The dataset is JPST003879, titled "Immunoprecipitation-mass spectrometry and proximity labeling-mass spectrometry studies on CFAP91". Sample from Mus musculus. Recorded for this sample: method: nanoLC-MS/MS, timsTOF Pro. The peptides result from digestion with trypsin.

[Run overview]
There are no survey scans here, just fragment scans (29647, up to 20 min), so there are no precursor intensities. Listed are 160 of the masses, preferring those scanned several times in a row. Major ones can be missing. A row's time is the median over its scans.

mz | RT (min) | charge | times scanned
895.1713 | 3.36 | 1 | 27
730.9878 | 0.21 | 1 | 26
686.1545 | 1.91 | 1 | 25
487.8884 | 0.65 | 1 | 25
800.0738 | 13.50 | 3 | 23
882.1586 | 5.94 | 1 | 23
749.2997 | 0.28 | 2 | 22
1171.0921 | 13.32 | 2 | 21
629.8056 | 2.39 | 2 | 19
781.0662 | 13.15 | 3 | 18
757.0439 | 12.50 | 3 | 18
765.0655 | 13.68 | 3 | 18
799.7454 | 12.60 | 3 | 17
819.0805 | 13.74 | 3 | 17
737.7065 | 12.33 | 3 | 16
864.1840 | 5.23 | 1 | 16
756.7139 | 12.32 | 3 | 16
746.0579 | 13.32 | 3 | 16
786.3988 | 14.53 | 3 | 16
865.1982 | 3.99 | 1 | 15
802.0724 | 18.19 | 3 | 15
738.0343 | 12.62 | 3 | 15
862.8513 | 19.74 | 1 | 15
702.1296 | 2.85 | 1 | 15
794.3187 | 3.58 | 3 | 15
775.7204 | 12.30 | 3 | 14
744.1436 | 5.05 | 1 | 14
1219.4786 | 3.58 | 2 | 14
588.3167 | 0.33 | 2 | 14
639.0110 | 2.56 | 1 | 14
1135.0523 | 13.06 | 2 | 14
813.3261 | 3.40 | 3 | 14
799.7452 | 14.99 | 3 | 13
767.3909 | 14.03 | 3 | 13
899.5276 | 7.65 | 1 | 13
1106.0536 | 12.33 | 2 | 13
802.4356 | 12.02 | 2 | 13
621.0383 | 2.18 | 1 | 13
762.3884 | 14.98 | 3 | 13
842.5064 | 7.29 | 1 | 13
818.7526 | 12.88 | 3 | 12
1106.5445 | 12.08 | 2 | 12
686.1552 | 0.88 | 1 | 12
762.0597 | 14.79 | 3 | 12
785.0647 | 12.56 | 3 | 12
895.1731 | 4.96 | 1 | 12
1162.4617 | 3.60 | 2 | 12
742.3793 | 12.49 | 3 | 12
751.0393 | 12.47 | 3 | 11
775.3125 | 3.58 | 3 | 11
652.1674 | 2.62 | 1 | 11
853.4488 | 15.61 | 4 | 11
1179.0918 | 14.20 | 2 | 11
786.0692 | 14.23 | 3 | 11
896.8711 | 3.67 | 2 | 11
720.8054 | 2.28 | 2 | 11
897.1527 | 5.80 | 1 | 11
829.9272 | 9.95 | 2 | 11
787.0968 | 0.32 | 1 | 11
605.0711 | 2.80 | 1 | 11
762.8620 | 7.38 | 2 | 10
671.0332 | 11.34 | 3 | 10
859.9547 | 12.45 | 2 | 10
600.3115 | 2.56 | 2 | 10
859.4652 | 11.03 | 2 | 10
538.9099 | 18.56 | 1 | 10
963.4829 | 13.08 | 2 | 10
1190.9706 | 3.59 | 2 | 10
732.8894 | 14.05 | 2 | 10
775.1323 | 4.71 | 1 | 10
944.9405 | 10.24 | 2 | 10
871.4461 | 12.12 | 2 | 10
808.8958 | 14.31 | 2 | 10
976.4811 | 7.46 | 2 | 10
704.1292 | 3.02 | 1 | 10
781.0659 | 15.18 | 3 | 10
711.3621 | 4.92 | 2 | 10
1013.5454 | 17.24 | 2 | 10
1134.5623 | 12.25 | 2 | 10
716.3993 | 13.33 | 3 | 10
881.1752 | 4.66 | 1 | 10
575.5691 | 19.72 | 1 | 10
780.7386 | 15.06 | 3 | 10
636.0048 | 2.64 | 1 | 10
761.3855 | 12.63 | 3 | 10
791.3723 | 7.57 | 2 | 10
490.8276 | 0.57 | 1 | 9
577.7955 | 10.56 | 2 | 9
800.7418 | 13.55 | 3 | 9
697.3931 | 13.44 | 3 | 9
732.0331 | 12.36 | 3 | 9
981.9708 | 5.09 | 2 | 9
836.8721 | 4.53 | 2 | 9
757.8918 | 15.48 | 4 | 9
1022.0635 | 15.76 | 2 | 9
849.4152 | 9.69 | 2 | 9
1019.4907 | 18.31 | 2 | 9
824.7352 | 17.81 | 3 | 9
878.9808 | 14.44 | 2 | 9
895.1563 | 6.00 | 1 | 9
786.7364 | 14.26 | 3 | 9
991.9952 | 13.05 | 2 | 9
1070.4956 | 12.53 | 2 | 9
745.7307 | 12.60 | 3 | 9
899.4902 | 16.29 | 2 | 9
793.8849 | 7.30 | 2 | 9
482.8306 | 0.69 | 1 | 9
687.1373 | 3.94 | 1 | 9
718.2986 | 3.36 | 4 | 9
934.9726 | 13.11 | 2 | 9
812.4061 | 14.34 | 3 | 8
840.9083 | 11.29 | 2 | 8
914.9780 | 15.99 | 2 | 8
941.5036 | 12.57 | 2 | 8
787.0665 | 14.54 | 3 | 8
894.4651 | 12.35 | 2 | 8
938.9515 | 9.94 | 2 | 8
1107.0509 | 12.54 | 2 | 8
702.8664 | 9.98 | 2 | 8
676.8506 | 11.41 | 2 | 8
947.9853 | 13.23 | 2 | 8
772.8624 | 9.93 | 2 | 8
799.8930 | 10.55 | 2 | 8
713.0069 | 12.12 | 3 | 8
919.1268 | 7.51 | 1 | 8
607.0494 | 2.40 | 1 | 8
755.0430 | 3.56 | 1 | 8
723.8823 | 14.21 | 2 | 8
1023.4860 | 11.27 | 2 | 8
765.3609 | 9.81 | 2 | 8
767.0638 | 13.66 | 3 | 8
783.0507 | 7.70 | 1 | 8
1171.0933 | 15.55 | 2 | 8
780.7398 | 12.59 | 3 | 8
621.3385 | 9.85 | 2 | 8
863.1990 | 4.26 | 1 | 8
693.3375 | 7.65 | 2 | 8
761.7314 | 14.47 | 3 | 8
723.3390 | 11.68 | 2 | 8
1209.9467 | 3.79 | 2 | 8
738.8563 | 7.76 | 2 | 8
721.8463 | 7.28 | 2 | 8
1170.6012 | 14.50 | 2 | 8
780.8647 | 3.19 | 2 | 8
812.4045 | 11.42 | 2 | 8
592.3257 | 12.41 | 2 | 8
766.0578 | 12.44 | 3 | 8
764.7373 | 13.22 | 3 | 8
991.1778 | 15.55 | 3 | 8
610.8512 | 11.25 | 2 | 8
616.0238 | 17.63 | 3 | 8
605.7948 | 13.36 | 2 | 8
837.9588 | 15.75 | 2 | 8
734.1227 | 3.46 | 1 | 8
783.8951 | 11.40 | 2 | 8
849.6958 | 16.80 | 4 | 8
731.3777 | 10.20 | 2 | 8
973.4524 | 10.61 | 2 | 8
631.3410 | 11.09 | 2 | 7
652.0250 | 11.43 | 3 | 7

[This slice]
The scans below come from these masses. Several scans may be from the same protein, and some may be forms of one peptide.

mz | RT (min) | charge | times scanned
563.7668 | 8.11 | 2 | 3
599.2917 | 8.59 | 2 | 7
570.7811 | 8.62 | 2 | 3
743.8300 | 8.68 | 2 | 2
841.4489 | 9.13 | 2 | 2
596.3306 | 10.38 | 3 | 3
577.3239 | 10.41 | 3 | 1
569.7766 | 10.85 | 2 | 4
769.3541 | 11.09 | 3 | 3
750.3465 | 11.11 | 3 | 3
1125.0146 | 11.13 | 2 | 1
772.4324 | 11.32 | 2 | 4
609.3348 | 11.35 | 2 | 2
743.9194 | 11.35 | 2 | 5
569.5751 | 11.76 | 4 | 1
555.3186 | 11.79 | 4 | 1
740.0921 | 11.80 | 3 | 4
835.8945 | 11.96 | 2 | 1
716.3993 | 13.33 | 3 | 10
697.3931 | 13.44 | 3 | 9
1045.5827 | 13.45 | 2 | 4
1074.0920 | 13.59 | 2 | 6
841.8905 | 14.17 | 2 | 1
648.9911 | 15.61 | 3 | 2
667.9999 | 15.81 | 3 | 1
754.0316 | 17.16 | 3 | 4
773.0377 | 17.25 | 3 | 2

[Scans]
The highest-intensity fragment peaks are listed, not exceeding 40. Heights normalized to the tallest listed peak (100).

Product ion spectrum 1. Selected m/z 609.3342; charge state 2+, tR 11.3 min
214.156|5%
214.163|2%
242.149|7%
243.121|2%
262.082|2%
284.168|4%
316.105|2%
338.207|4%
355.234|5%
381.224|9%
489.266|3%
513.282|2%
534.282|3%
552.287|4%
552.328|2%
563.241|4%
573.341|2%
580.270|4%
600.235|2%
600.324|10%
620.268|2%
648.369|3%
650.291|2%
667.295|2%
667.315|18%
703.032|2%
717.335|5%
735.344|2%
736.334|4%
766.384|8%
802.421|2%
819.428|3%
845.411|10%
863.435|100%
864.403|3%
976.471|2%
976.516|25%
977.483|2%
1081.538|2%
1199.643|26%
ID: QILPVDGNPHK
Chance of being right: 99%
Other candidates: nothing close
Source protein: Cilia- and flagella-associated protein 251 (Cfap251, E9Q743)
Fragment assignments: y2 +HK 284.17 | y3 +P 381.22 | y5 +GN 552.29 | y6 +D 667.32 | y7 +V 766.38 | y8 +P 863.44 | y9 +L 976.52 | b2 +QI 242.15 | b3 +L 355.23 | y6-NH3 650.29 | b3-NH3 338.21 | b6-H2O 648.37 | b8-H2O 819.43 | a2 214.16 | prec-H2O²⁺ 600.32 | int. PVDGNP 580.27

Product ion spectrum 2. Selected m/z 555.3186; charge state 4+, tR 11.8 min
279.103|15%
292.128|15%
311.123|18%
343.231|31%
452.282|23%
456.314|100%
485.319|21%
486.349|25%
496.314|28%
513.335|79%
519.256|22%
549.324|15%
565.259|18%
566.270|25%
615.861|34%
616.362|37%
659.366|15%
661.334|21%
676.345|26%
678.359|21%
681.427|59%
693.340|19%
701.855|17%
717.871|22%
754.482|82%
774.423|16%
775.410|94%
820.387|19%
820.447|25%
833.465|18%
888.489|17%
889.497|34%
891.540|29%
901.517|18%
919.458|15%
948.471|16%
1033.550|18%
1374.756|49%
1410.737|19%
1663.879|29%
ID: KTLLGPAYGSPIEHAQVLPVK
Chance of being right: 99%
Other candidates: nothing close
Source protein: Cilia- and flagella-associated protein 251 (Cfap251, E9Q743)
Fragment assignments: y7 754.48 | y8 +H 891.54 | y11²⁺ +PIE 615.86 | y13 +GS 1374.76 | b3 +KTL 343.23 | b4 +L 456.31 | b5 +G 513.34 | b7 +PA 681.43 | b9 +YG 901.52 | b16 1663.88 | b5-NH3 496.31 | int. AYG 292.13 | y11²⁺ iso1 616.36

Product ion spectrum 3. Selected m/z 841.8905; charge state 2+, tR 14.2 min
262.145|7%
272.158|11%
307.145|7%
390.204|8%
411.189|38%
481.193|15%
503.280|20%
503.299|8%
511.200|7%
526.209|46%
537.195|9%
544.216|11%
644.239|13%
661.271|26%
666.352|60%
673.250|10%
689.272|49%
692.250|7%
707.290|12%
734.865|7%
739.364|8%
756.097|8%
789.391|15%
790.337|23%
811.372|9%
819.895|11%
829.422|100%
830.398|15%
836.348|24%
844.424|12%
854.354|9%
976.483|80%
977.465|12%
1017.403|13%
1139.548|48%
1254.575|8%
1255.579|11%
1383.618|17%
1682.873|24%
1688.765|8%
ID: [Carbamidomethyl]-ELEDYFYYSQIR
Chance of being right: 35%
Other candidates: E[Carbamidomethyl]LEDYFYYSQIR, probability 25%
Source protein: Cilia- and flagella-associated protein 251 (Cfap251, E9Q743), if the peptide is right
Fragment assignments under the best match: y4 503.30 | y5 +Y 666.35 | y6 +Y 829.42 | y7 +F 976.48 | y8 +Y 1139.55 | y9 +D 1254.58 | y10 +E 1383.62 | b4 544.22 | b5 +Y 707.29 | b6 +F 854.35 | b7 +Y 1017.40 | b3-H2O 411.19 | b4-H2O 526.21 | b5-H2O 689.27 | b6-H2O 836.35 | a2 272.16 | y9 iso1 1255.58

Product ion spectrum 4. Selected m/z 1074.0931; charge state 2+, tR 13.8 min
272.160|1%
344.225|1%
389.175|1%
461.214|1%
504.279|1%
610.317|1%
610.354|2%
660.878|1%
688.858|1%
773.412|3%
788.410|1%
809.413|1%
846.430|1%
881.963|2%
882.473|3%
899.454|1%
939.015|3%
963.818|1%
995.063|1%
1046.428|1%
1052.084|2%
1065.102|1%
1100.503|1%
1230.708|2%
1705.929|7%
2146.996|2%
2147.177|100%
ID: [Carbamidomethyl]-TLLGPAYGSPIEHAQVLPVK
Chance of being right: 40%
Other candidates: nothing close
Source protein: Cilia- and flagella-associated protein 251 (Cfap251, E9Q743), if the peptide is right
Fragment assignments: y11 1230.71 | y16 1705.93 | y17²⁺ +G 881.96 | y19²⁺ +LL 995.06 | b2 +[Carbamidomethyl]-TL 272.16 | b6 610.35 | b7 +Y 773.41 | b16²⁺ 846.43 | b9-H2O 899.45 | prec-H2O²⁺ 1065.10 | prec 2147.18

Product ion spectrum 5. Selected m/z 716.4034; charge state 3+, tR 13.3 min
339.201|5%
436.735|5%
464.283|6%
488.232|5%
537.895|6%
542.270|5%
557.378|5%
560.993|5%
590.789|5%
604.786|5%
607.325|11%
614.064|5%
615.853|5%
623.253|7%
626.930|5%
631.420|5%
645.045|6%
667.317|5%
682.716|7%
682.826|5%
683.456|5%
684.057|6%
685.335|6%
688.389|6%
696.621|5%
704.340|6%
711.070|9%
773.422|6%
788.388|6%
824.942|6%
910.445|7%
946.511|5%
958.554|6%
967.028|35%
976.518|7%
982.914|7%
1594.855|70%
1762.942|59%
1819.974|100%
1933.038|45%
ID: no peptide assigned

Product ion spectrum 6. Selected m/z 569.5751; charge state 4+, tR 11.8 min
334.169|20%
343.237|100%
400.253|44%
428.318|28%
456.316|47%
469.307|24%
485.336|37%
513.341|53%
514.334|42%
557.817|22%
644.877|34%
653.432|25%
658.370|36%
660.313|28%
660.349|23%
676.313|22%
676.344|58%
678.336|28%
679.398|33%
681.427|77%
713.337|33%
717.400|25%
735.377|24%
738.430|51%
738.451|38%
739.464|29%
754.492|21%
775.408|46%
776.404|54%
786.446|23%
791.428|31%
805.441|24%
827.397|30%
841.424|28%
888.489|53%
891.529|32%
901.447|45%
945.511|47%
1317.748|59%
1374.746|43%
ID: [Carbamidomethyl]-KTLLGPAYGSPIEHAQVLPVK
Chance of being right: 30%
Other candidates: nothing close
Source protein: Cilia- and flagella-associated protein 251 (Cfap251, E9Q743), if the peptide is right
Fragment assignments: y3 +PVK 343.24 | y4 +L 456.32 | y7 +AQV 754.49 | y8 +H 891.53 | y12 1317.75 | b3 +[Carbamidomethyl]-KTL 400.25 | b4 +L 513.34 | b7 +GPA 738.45 | int. PIEHAQ 676.34

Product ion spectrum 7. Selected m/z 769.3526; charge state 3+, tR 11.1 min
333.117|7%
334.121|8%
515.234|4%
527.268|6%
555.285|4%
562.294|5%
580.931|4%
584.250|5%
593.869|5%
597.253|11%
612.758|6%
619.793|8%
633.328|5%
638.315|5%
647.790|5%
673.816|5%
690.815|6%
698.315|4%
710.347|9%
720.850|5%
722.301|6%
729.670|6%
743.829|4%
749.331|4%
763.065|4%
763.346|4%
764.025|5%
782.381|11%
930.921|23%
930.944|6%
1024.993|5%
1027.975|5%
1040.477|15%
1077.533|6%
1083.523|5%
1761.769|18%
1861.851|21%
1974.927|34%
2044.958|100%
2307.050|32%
ID: TC[Carbamidomethyl]AIVC[Carbamidomethyl]H[Carbamidomethyl]PNGVAGMALSYDGR
Chance of being right: 35%
Other candidates: nothing close
Source protein: Cilia- and flagella-associated protein 251 (Cfap251, E9Q743), if the peptide is right
Fragment assignments: y5 597.25 | y6 +L 710.35 | y10 1040.48 | y16 1761.77 | y17²⁺ +V 930.92 | y19 +AI 2044.96 | b3 +TC[Carbamidomethyl]A 333.12 | b10²⁺ 584.25 | b14²⁺ 763.35 | b5-H2O 527.27

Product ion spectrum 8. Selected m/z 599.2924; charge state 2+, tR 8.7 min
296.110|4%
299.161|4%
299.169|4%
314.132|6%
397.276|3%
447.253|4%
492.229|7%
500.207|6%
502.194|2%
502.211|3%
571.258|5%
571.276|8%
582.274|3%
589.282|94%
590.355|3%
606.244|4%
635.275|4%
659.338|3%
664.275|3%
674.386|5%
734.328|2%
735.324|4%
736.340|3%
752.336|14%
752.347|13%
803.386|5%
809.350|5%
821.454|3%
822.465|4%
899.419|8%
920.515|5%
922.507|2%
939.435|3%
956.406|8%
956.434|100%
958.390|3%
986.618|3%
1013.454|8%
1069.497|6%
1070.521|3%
ID: [Carbamidomethyl]-AIGFYPSEEK
Chance of being right: 75%
Other candidates: nothing close
Source protein: Cilia- and flagella-associated protein 251 (Cfap251, E9Q743), if the peptide is right
Fragment assignments: y4 492.23 | y5 +P 589.28 | y6 +Y 752.35 | y7 +F 899.42 | y8 +G 956.43 | b3 +[Carbamidomethyl]-AIG 299.17 | y5-H2O 571.28 | y6-H2O 734.33 | y6-NH3 735.32 | int. PSE 314.13

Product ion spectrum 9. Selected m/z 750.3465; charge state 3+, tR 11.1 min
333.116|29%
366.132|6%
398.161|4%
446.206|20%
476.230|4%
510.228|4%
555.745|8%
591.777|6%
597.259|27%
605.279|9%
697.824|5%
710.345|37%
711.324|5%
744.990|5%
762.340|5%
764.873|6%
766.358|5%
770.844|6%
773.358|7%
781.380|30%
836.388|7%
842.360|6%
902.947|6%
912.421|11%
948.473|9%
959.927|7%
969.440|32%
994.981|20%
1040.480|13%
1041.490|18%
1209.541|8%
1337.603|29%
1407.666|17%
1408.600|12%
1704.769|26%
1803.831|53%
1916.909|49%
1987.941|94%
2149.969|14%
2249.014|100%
ID: TC[Carbamidomethyl]AIVC[Carbamidomethyl]HPNGVAGMALSYDGR
Chance of being right: 99%
Other candidates: nothing close
Source protein: Cilia- and flagella-associated protein 251 (Cfap251, E9Q743)
Fragment assignments: y4 510.23 | y5 +S 597.26 | y6 +L 710.35 | y7 +A 781.38 | y8 +M 912.42 | y9 +G 969.44 | y10 +A 1040.48 | y14 1407.67 | y16 +C[Carbamidomethyl]H 1704.77 | y17 +V 1803.83 | y18 +I 1916.91 | y19 +A 1987.94 | b3 +TC[Carbamidomethyl]A 333.12 | b4 +I 446.21 | b7 +VC[Carbamidomethyl]H 842.36 | b10²⁺ +PNG 555.75 | b11 +V 1209.54 | b11²⁺ 605.28 | b13 +AG 1337.60 | prec 2249.01

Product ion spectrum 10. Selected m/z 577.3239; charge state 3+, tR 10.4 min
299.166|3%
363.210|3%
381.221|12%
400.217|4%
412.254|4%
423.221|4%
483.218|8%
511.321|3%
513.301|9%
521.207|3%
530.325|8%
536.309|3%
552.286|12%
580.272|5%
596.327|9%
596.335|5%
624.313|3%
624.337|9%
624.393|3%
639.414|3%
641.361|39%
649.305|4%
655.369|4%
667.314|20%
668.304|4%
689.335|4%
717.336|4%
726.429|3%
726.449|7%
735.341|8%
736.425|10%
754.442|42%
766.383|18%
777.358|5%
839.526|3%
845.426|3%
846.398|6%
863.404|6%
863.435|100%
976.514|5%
Relative to scan 1, the neutral mass is about 512.30 Da heavier. The peaks in common include scan 1's y3, y5, y6, y7, y8 and y9. Moved by the same mass: that scan's b2 to 754.44 (b7 here).
ID: DKVGLQILPVDGNPHK
Chance of being right: 99%
Other candidates: nothing close
Source protein: Cilia- and flagella-associated protein 251 (Cfap251, E9Q743)
Fragment assignments: y3 +PHK 381.22 | y5 +GN 552.29 | y6 +D 667.31 | y7 +V 766.38 | y8 +P 863.44 | y9 +L 976.51 | b4 400.22 | b5 +L 513.30 | b6 +Q 641.36 | b7 +I 754.44 | y3-H2O 363.21 | y6-H2O 649.31 | y8-H2O 845.43 | y8-NH3 846.40 | y8-H2O²⁺ 423.22 | b6-NH3 624.34 | b7-H2O 736.43 | a7 726.45 | int. GLQI 412.25 | int. PVDGN 483.22 | int. PVDGNP 580.27

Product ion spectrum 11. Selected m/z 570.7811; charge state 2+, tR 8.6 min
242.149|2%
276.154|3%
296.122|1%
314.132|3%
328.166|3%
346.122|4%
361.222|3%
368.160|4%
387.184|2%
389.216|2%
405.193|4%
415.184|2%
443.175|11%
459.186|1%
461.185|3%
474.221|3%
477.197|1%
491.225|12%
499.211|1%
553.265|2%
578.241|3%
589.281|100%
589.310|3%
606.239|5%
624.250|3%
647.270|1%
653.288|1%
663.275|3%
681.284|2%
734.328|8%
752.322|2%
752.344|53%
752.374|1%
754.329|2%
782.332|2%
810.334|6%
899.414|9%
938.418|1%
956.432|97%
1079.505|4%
ID: AIGFYPSEEK
Chance of being right: 99%
Other candidates: nothing close
Source protein: Cilia- and flagella-associated protein 251 (Cfap251, E9Q743)
Fragment assignments: y2 +EK 276.15 | y3 +E 405.19 | y5 +PS 589.28 | y6 +Y 752.34 | y7 +F 899.41 | y8 +G 956.43 | b3 +AIG 242.15 | b4 +F 389.22 | y3-H2O 387.18 | y4-H2O 474.22 | y6-H2O 734.33 | y6-NH3²⁺ 368.16 | y8-H2O 938.42 | a4 361.22 | int. PSE-H2O 296.12 | int. PSE 314.13 | int. SEE 346.12 | int. PSEE 443.18 | int. YPSE 477.20

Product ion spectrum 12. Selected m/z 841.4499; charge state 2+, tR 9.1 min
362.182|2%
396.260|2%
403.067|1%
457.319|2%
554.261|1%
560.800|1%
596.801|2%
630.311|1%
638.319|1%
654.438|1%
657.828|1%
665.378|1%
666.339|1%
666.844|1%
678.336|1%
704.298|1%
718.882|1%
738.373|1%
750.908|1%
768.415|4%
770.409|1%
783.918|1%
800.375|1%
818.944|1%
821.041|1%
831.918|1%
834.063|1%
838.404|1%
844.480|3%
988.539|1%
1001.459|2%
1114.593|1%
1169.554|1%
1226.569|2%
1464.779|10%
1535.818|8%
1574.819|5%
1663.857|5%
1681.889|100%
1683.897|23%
ID: KTLLGPAYGSPIEHAQ
Chance of being right: 90%
Other candidates: nothing close
Source protein: Cilia- and flagella-associated protein 251 (Cfap251, E9Q743)
Fragment assignments: y8 838.40 | y9 +Y 1001.46 | y11 +PA 1169.55 | y12 +G 1226.57 | b8 844.48 | b10 +GS 988.54 | b14 1464.78 | b15 +A 1535.82 | b15²⁺ 768.42 | prec 1681.89

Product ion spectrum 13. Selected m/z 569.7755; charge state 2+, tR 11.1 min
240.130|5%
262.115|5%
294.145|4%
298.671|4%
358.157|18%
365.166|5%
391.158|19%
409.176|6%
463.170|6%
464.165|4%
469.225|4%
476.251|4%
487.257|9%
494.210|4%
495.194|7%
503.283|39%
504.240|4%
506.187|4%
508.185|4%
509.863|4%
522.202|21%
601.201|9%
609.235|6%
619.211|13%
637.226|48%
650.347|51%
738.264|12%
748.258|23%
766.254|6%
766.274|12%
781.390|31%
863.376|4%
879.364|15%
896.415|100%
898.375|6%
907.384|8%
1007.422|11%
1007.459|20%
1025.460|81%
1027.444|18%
ID: IEDMFNEIK
Chance of being right: 99%
Other candidates: nothing close
Source protein: Cilia- and flagella-associated protein 251 (Cfap251, E9Q743)
Fragment assignments: y4 503.28 | y5 +F 650.35 | y6 +M 781.39 | y7 +D 896.42 | y8 +E 1025.46 | b3 +IED 358.16 | b7 879.36 | y8-H2O 1007.46 | int. FNE 391.16 | int. DMFN 508.19 | int. MFNE 522.20

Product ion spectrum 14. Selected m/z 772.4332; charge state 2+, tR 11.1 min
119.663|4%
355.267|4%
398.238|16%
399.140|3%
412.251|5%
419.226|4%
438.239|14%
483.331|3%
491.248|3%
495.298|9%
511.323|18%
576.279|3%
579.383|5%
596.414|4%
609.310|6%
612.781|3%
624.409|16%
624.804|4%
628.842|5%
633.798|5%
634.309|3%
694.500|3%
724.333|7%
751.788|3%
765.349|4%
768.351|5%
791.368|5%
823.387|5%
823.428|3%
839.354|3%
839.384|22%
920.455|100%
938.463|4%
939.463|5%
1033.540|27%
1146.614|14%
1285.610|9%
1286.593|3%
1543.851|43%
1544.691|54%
ID: VGLQILPVDGNPH[Carbamidomethyl]K
Chance of being right: 40%
Other candidates: nothing close
Source protein: Cilia- and flagella-associated protein 251 (Cfap251, E9Q743), if the peptide is right
Fragment assignments: y3 +PH[Carbamidomethyl]K 438.24 | y5 +GN 609.31 | y6 +D 724.33 | y8 +PV 920.46 | y9 +L 1033.54 | y10 +I 1146.61 | b4 398.24 | b5 +I 511.32 | b6 +L 624.41 | y11-H2O²⁺ 628.84 | a6 596.41 | prec 1543.85 | int. GLQI 412.25

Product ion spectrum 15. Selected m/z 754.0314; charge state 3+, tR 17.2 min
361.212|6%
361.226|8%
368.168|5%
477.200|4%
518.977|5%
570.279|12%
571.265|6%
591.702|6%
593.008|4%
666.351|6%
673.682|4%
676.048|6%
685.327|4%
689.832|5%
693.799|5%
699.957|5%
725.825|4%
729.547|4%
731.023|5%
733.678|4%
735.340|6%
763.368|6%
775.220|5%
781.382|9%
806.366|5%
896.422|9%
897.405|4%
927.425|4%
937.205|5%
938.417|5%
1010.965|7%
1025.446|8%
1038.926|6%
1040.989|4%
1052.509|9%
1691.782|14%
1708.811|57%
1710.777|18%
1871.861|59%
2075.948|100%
Relative to scan 13, the neutral mass is about 1121.54 Da heavier. The peaks in common include scan 13's y6, y7 and y8.
ID: AIGFYPSEEKIEDMFNEIK
Chance of being right: 90%
Other candidates: nothing close
Source protein: Cilia- and flagella-associated protein 251 (Cfap251, E9Q743)
Fragment assignments: y6 781.38 | y7 +D 896.42 | y8 +E 1025.45 | y13²⁺ 806.37 | y14 +P 1708.81 | y17 +GFY 2075.95 | b16 1871.86 | y6-H2O 763.37 | y11-NH3²⁺ 689.83 | y14-NH3 1691.78 | b16-H2O²⁺ 927.43 | int. PSEEK 571.27

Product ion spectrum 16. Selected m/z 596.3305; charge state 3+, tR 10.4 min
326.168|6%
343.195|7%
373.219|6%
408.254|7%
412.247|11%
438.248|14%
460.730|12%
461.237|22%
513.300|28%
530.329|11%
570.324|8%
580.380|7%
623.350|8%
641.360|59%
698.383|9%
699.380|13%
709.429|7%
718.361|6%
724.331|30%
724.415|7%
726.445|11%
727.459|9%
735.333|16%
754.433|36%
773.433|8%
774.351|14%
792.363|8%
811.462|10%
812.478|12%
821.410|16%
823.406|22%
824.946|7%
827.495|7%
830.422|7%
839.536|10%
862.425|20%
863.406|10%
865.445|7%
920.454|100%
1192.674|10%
Relative to scan 10, the neutral mass is about 57.02 Da heavier. Recurring here: scan 10's b5, b6 and b7. Shifted by that mass: that scan's y3 to 438.25, y6 to 724.33, y7 to 823.41, y8 to 920.45.
ID: DKVGLQILPVDGNPH[Carbamidomethyl]K
Chance of being right: 70%
Other candidates: nothing close
Source protein: Cilia- and flagella-associated protein 251 (Cfap251, E9Q743), if the peptide is right
Fragment assignments: y3 +PH[Carbamidomethyl]K 438.25 | y6 +DGN 724.33 | y7 +V 823.41 | y8 +P 920.45 | y8²⁺ 460.73 | b3 +DKV 343.20 | b5 +GL 513.30 | b6 +Q 641.36 | b7 +I 754.43 | b3-NH3 326.17 | b6-H2O 623.35 | a7 726.45

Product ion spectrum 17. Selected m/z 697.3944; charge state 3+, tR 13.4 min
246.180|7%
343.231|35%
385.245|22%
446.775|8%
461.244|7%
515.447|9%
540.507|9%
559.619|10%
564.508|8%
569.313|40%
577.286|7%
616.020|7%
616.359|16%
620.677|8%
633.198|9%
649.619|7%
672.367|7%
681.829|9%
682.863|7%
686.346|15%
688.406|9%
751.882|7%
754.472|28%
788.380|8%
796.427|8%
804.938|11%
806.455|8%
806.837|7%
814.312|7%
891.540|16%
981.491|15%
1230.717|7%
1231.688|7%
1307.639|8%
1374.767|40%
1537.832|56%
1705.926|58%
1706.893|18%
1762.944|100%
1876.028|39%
Against scan 2, this peptide measures about 128.08 Da lighter. Recurring here: that scan's y8 and y13. Shifted by that mass: that scan's b5 to 385.25 (b4 here).
ID: TLLGPAYGSPIEHAQVLPVK
Chance of being right: 99%
Other candidates: nothing close
Source protein: Cilia- and flagella-associated protein 251 (Cfap251, E9Q743)
Fragment assignments: y2 +VK 246.18 | y3 +P 343.23 | y8 891.54 | y11 +PIE 1230.72 | y13 +GS 1374.77 | y14 +Y 1537.83 | y15²⁺ +A 804.94 | y16 +P 1705.93 | y17 +G 1762.94 | y18 +L 1876.03 | b4 385.25 | y15-NH3²⁺ 796.43

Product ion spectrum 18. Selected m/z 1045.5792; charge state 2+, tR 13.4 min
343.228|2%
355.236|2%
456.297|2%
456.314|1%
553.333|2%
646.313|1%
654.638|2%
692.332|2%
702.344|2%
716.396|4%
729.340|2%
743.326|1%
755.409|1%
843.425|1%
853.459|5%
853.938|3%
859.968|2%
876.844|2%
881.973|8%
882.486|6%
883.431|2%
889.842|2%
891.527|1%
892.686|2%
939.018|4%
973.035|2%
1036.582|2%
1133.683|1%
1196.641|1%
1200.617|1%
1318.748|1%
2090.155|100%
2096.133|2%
ID: TLLGPAYGSPIEHAQVLPVK
Chance of being right: 90%
Other candidates: nothing close
Source protein: Cilia- and flagella-associated protein 251 (Cfap251, E9Q743)
Fragment assignments: y3 +PVK 343.23 | y4 +L 456.31 | y8 891.53 | y10 +IE 1133.68 | y16²⁺ 853.46 | y17²⁺ +G 881.97 | b6 553.33 | b7 +Y 716.40 | b8-H2O 755.41 | prec-H2O²⁺ 1036.58 | prec 2090.16

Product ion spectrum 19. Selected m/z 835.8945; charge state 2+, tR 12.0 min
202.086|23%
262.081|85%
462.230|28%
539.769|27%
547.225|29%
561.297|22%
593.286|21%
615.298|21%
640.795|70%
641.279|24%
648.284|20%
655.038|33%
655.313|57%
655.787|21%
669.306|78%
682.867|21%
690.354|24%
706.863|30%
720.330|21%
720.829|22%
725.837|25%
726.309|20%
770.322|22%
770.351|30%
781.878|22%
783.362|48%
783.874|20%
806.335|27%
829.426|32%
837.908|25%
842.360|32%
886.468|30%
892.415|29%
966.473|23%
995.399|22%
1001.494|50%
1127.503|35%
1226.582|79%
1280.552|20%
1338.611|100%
Compared with scan 9, the neutral mass is about 578.24 Da lighter. Shared peaks include that scan's b7. Shifted by that mass: that scan's y10 to 462.23 (y5 here), y14 to 829.43 (y9 here).
ID: TC[Carbamidomethyl]AIVC[Carbamidomethyl]HPNGVAGMAL
Chance of being right: 99%
Other candidates: nothing close
Source protein: Cilia- and flagella-associated protein 251 (Cfap251, E9Q743)
Fragment assignments: y5 462.23 | y6 +V 561.30 | y9 +PNG 829.43 | y10 +H 966.47 | b2 +TC[Carbamidomethyl] 262.08 | b7 842.36 | b12²⁺ 640.80 | b13²⁺ +G 669.31 | b15²⁺ +MA 770.35 | b10-NH3²⁺ 547.23 | b14-H2O²⁺ 725.84 | b14-NH3²⁺ 726.31

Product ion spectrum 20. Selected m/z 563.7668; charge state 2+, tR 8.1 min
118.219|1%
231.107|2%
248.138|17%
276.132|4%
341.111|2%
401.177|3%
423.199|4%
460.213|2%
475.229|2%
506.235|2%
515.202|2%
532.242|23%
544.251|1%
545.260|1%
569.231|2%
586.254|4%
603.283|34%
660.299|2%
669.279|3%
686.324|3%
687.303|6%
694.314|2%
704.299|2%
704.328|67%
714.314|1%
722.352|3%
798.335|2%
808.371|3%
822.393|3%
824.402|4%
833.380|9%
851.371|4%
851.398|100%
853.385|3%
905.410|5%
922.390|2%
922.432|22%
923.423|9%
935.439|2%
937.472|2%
ID: [Carbamidomethyl]-FAFTAGGQDR
Chance of being right: 85%
Other candidates: nothing close
Source protein: Cilia- and flagella-associated protein 251 (Cfap251, E9Q743)
Fragment assignments: y4 475.23 | y5 +G 532.24 | y6 +A 603.28 | y7 +T 704.33 | y8 +F 851.40 | y9 +A 922.43 | b2 +[Carbamidomethyl]-FA 276.13 | b3 +F 423.20 | y3-NH3 401.18 | y6-NH3 586.25 | y7-H2O 686.32 | y7-NH3 687.30 | y8-H2O 833.38 | y9-NH3 905.41 | b4-H2O 506.24 | a2 248.14

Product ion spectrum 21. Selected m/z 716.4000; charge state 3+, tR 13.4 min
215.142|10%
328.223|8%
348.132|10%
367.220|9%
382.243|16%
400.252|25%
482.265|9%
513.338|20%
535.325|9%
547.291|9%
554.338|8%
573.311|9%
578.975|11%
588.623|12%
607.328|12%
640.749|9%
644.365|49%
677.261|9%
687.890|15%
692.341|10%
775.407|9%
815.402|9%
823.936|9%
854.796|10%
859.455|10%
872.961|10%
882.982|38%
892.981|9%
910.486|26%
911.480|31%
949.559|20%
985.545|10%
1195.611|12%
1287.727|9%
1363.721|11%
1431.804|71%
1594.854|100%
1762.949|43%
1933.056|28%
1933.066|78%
ID: unassigned

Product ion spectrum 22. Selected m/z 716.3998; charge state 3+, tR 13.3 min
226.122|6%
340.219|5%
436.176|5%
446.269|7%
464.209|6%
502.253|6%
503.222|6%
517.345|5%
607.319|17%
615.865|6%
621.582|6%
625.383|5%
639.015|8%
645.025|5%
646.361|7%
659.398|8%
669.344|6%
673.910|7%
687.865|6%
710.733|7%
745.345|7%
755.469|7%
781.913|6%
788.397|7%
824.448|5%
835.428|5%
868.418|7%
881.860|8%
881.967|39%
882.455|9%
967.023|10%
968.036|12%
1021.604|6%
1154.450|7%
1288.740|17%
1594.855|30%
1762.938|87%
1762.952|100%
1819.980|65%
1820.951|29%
ID: [Carbamidomethyl]-TLLGPAYGSPIEHAQVLPVK
Chance of being right: 15%
Other candidates: TLLGPAYGSPIE[Carbamidomethyl]HAQVLPVK, probability 10%; TLLGPAYGSPIEH[Carbamidomethyl]AQVLPVK, probability 5%
Source protein: Cilia- and flagella-associated protein 251 (Cfap251, E9Q743), if the peptide is right
Fragment assignments under the best match: y8²⁺ 446.27 | y11²⁺ +PIE 615.87 | y17 1762.95 | y17²⁺ 881.97 | b15-NH3²⁺ 788.40 | prec-NH3³⁺ 710.73

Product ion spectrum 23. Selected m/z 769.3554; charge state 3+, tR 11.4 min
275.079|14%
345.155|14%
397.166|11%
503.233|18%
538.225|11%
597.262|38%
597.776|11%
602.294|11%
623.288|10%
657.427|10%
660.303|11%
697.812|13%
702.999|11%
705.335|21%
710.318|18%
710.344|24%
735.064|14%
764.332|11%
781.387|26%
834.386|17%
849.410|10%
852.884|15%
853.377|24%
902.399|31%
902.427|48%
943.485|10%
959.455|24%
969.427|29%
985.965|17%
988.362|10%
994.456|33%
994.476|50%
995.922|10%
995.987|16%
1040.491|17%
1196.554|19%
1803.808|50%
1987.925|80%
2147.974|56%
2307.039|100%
Compared with scan 9, this peptide measures about 57.03 Da heavier. Shared peaks include that scan's y5, y6, y7, y9, y10, y17 and y19. Shifted by that mass: scan 9's b4 to 503.23.
ID: [Carbamidomethyl]-TC[Carbamidomethyl]AIVC[Carbamidomethyl]HPNGVAGMALSYDGR
Chance of being right: 75%
Other candidates: nothing close
Source protein: Cilia- and flagella-associated protein 251 (Cfap251, E9Q743), if the peptide is right
Fragment assignments: y5 597.26 | y6 +L 710.34 | y7 +A 781.39 | y9 +GM 969.43 | y10 +A 1040.49 | y12 +GV 1196.55 | y16²⁺ 852.88 | y17 +V 1803.81 | y17²⁺ 902.43 | y19 +AI 1987.93 | y19²⁺ 994.48 | y20 +C[Carbamidomethyl] 2147.97 | b4 503.23 | b5 +V 602.29 | b13²⁺ 697.81 | y19-NH3²⁺ 985.97 | b12-H2O²⁺ 660.30 | int. VC[Carbamidomethyl]H 397.17

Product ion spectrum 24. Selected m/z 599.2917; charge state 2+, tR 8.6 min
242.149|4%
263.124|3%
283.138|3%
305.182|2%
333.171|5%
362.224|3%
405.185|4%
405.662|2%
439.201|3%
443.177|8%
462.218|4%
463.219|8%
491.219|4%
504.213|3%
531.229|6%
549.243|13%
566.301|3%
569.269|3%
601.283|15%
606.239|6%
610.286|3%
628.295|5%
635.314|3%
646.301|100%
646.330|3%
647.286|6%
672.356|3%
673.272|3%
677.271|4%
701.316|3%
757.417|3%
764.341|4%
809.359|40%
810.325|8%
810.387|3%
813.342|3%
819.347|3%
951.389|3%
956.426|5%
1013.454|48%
Compared with scan 11, this peptide measures about 57.02 Da heavier. The peaks in common include scan 11's b3. Moved by the same mass: that scan's y2 to 333.17, y3 to 462.22, y5 to 646.30, y6 to 809.36, y7 to 956.43.
ID: AIGFYPSEE[Carbamidomethyl]K
Chance of being right: 65%
Other candidates: AIGFYPSE[Carbamidomethyl]EK, probability 10%
Source protein: Cilia- and flagella-associated protein 251 (Cfap251, E9Q743), if the peptide is right
Fragment assignments under the best match: y2 +E[Carbamidomethyl]K 333.17 | y3 +E 462.22 | y4 +S 549.24 | y5 +P 646.30 | y6 +Y 809.36 | y6²⁺ 405.19 | y7 +F 956.43 | y8 +G 1013.45 | b3 +AIG 242.15 | y5-H2O 628.30

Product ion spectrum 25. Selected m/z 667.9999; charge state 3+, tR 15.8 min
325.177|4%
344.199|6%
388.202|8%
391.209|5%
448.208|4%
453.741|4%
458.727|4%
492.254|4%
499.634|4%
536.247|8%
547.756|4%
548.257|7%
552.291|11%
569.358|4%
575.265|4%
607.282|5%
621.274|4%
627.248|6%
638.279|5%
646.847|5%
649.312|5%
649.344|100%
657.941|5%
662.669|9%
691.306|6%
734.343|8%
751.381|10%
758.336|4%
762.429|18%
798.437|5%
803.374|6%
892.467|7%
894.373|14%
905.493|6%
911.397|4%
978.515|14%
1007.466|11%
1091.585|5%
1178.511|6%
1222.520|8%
ID: [Carbamidomethyl]-QVSEHIC[Carbamidomethyl]LSELPFVMR
Chance of being right: 30%
Other candidates: QVSEH[Carbamidomethyl]IC[Carbamidomethyl]LSELPFVMR, probability 5%
Source protein: Cilia- and flagella-associated protein 251 (Cfap251, E9Q743), if the peptide is right
Fragment assignments under the best match: y4 552.29 | y5 +P 649.34 | y5²⁺ 325.18 | y6 +L 762.43 | y8 +SE 978.52 | y9 +L 1091.59 | b5 638.28 | b6 +I 751.38 | b7 +C[Carbamidomethyl] 911.40 | y3-NH3 388.20 | b6-NH3 734.34 | b7-NH3 894.37 | b8-NH3 1007.47 | b9-NH3²⁺ 547.76

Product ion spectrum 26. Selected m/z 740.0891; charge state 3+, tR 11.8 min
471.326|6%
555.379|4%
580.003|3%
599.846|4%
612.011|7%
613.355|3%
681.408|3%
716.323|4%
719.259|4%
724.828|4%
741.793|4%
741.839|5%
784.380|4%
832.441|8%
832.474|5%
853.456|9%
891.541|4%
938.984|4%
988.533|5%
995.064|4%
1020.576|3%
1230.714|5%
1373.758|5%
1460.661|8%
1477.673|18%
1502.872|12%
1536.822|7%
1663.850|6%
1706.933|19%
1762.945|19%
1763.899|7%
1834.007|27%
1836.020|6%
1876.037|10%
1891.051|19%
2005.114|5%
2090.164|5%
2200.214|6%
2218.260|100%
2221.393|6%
ID: KTLLGPAYGSPIEHAQVLPVK
Chance of being right: 90%
Other candidates: nothing close
Source protein: Cilia- and flagella-associated protein 251 (Cfap251, E9Q743)
Fragment assignments: y5 555.38 | y8 +HAQ 891.54 | y9 +E 1020.58 | y11 +PI 1230.71 | y16²⁺ 853.46 | y19²⁺ +LLG 995.06 | y20 +T 2090.16 | b10 988.53 | b12²⁺ +PI 599.85 | b16 1663.85 | b16²⁺ 832.44 | b17 +V 1762.95 | b18 +L 1876.04 | prec 2218.26

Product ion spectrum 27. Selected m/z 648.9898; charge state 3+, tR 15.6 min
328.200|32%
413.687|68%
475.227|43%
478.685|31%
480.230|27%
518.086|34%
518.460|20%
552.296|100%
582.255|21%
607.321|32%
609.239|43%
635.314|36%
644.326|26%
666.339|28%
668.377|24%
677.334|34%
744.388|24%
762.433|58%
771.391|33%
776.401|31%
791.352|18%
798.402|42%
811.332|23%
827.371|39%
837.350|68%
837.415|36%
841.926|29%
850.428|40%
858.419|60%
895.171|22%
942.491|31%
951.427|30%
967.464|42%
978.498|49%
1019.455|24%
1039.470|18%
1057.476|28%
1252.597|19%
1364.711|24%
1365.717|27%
ID: QVSEHIC[Carbamidomethyl]LSELPFVMR
Chance of being right: 90%
Other candidates: nothing close
Source protein: Cilia- and flagella-associated protein 251 (Cfap251, E9Q743)
Fragment assignments: y4 552.30 | y6 +LP 762.43 | y8 +SE 978.50 | y11 +IC[Carbamidomethyl]L 1364.71 | b8 967.46 | y14-H2O²⁺ 850.43 | b7-NH3 837.35 | b8-H2O²⁺ 475.23 | y11 iso1 1365.72

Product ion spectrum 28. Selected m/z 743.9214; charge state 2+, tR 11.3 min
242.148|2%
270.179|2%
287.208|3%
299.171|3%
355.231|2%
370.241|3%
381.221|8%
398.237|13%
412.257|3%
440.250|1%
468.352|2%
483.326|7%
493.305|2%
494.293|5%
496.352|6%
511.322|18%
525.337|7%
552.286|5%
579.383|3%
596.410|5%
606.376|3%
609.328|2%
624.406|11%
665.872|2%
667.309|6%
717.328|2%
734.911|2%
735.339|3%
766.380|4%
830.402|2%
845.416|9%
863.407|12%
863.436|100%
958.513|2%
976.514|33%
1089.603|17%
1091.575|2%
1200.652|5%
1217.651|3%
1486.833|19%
Against scan 10, this peptide measures about 243.12 Da lighter. The peaks in common include that scan's y3, y5, y6, y7, y8 and y9. Moved by the same mass: that scan's b5 to 270.18 (b3 here), b6 to 398.24 (b4 here), b7 to 511.32 (b5 here).
ID: VGLQILPVDGNPHK
Chance of being right: 99%
Other candidates: nothing close
Source protein: Cilia- and flagella-associated protein 251 (Cfap251, E9Q743)
Fragment assignments: y3 +PHK 381.22 | y5 +GN 552.29 | y6 +D 667.31 | y7 +V 766.38 | y8 +P 863.44 | y9 +L 976.51 | y10 +I 1089.60 | y11 +Q 1217.65 | y11²⁺ 609.33 | y12²⁺ +L 665.87 | b3 +VGL 270.18 | b4 +Q 398.24 | b5 +I 511.32 | b6 +L 624.41 | y8-H2O 845.42 | y9-H2O 958.51 | b5-H2O 493.31 | b5-NH3 494.29 | a4 370.24 | a5 483.33 | a6 596.41 | prec-H2O²⁺ 734.91 | prec 1486.83 | int. LQ 242.15 | int. GLQ 299.17 | int. LQI 355.23

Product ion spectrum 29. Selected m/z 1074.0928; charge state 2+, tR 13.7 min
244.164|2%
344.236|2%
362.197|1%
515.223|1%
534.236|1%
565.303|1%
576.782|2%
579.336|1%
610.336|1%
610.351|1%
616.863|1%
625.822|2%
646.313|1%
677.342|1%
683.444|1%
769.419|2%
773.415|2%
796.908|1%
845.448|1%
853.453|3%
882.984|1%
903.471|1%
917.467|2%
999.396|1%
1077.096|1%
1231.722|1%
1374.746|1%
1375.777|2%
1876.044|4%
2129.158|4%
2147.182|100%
ID: [Carbamidomethyl]-TLLGPAYGSPIEHAQVLPVK
Chance of being right: 35%
Other candidates: nothing close
Source protein: Cilia- and flagella-associated protein 251 (Cfap251, E9Q743), if the peptide is right
Fragment assignments: y6 683.44 | y14²⁺ 769.42 | y16²⁺ +PA 853.45 | y18 +LG 1876.04 | b6 610.35 | b7 +Y 773.42 | b9 +GS 917.47 | b15²⁺ 796.91 | a2 244.16 | prec 2147.18

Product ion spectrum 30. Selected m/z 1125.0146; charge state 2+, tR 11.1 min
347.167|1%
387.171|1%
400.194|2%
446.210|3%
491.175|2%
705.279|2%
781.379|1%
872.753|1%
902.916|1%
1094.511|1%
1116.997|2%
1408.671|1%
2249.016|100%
ID: TC[Carbamidomethyl]AIVC[Carbamidomethyl]HPNGVAGMALSYDGR
Chance of being right: 60%
Other candidates: nothing close
Source protein: Cilia- and flagella-associated protein 251 (Cfap251, E9Q743), if the peptide is right
Fragment assignments: y3 +DGR 347.17 | y7 781.38 | b4 446.21 | prec 2249.02

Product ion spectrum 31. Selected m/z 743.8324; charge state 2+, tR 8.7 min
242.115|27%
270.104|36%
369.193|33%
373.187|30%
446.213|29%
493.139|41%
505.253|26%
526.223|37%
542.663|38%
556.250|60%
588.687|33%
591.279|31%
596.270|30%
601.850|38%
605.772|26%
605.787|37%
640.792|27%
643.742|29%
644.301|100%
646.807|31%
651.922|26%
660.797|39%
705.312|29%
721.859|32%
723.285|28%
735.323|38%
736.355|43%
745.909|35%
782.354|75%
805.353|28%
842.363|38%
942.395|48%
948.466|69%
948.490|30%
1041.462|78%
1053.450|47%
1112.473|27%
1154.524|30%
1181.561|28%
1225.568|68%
Compared with scan 19, this peptide measures about 184.12 Da lighter. Recurring here: scan 19's b7 and b12²⁺. Moved by the same mass: that scan's y10 to 782.35 (y8 here).
ID: TC[Carbamidomethyl]AIVC[Carbamidomethyl]HPNGVAGM
Chance of being right: 99%
Other candidates: nothing close
Source protein: Cilia- and flagella-associated protein 251 (Cfap251, E9Q743)
Fragment assignments: y8 782.35 | y9 +C[Carbamidomethyl] 942.40 | y10 +V 1041.46 | y11 +I 1154.52 | y12 +A 1225.57 | b4 446.21 | b6 +VC[Carbamidomethyl] 705.31 | b7 +H 842.36 | b9 +PN 1053.45 | b12²⁺ +GVA 640.79 | b11-H2O²⁺ 596.27 | b13-NH3²⁺ 660.80 | prec-NH3²⁺ 735.32 | int. IVC[Carbamidomethyl] 373.19

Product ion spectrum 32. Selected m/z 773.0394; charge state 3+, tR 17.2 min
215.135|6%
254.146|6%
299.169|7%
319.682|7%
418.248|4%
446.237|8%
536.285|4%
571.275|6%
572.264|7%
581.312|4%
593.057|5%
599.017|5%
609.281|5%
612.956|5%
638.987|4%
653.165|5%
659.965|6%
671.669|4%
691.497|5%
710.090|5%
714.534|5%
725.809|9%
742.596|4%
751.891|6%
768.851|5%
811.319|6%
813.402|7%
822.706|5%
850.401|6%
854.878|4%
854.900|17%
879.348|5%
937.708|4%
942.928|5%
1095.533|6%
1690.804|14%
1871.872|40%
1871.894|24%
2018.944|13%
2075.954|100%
ID: [Carbamidomethyl]-AIGFYPSEEKIEDMFNEIK
Chance of being right: 35%
Other candidates: nothing close
Source protein: Cilia- and flagella-associated protein 251 (Cfap251, E9Q743), if the peptide is right
Fragment assignments: y14²⁺ 854.90 | y15 +Y 1871.87 | y16 +F 2018.94 | y17 +G 2075.95 | b3 +[Carbamidomethyl]-AIG 299.17 | b4 +F 446.24 | b13²⁺ 768.85 | y14-H2O 1690.80

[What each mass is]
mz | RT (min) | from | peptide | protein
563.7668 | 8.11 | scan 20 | [Carbamidomethyl]-FAFTAGGQDR | Cfap251
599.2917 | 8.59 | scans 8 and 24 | [Carbamidomethyl]-AIGFYPSEEK (uncertain) | Cfap251, if the peptide is right
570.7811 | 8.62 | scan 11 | AIGFYPSEEK | Cfap251
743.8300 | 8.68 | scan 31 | TC[Carbamidomethyl]AIVC[Carbamidomethyl]HPNGVAGM | Cfap251
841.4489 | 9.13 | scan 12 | KTLLGPAYGSPIEHAQ | Cfap251
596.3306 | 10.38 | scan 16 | DKVGLQILPVDGNPH[Carbamidomethyl]K (uncertain) | Cfap251, if the peptide is right
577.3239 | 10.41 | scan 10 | DKVGLQILPVDGNPHK | Cfap251
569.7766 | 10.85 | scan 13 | IEDMFNEIK | Cfap251
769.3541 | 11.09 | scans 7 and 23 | [Carbamidomethyl]-TC[Carbamidomethyl]AIVC[Carbamidomethyl]HPNGVAGMALSYDGR (uncertain) | Cfap251, if the peptide is right
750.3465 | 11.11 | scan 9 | TC[Carbamidomethyl]AIVC[Carbamidomethyl]HPNGVAGMALSYDGR | Cfap251
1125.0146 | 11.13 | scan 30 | TC[Carbamidomethyl]AIVC[Carbamidomethyl]HPNGVAGMALSYDGR (uncertain) | Cfap251, if the peptide is right
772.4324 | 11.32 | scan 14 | VGLQILPVDGNPH[Carbamidomethyl]K (only a guess) | Cfap251, if the peptide is right
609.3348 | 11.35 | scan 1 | QILPVDGNPHK | Cfap251
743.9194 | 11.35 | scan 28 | VGLQILPVDGNPHK | Cfap251
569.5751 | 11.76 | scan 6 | [Carbamidomethyl]-KTLLGPAYGSPIEHAQVLPVK (only a guess) | Cfap251, if the peptide is right
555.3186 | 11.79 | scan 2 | KTLLGPAYGSPIEHAQVLPVK | Cfap251
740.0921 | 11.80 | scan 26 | KTLLGPAYGSPIEHAQVLPVK | Cfap251
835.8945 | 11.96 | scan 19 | TC[Carbamidomethyl]AIVC[Carbamidomethyl]HPNGVAGMAL | Cfap251
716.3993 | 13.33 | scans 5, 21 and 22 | [Carbamidomethyl]-TLLGPAYGSPIEHAQVLPVK (only a guess) | Cfap251, if the peptide is right
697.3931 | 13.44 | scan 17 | TLLGPAYGSPIEHAQVLPVK | Cfap251
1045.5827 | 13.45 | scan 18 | TLLGPAYGSPIEHAQVLPVK | Cfap251
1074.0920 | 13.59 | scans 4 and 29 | [Carbamidomethyl]-TLLGPAYGSPIEHAQVLPVK (only a guess) | Cfap251, if the peptide is right
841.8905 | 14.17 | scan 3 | [Carbamidomethyl]-ELEDYFYYSQIR (only a guess) | Cfap251, if the peptide is right
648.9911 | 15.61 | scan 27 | QVSEHIC[Carbamidomethyl]LSELPFVMR | Cfap251
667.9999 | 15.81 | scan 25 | [Carbamidomethyl]-QVSEHIC[Carbamidomethyl]LSELPFVMR (only a guess) | Cfap251, if the peptide is right
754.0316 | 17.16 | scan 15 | AIGFYPSEEKIEDMFNEIK | Cfap251
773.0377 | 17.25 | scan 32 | [Carbamidomethyl]-AIGFYPSEEKIEDMFNEIK (only a guess) | Cfap251, if the peptide is right

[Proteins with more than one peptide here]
- Scans 1, 2, 9, 10, 11, 12, 13, 15, 17, 18, 19, 20, 26, 27, 28 and 31: 14 peptides of Cilia- and flagella-associated protein 251 (Cfap251, E9Q743). These scans cover residues 982-1002, 1018-1064 and 1127-1161 of its 1299 residues. Scans 3, 4, 6, 7, 8, 14, 16, 22, 23, 24, 25, 29, 30 and 32 may belong here too.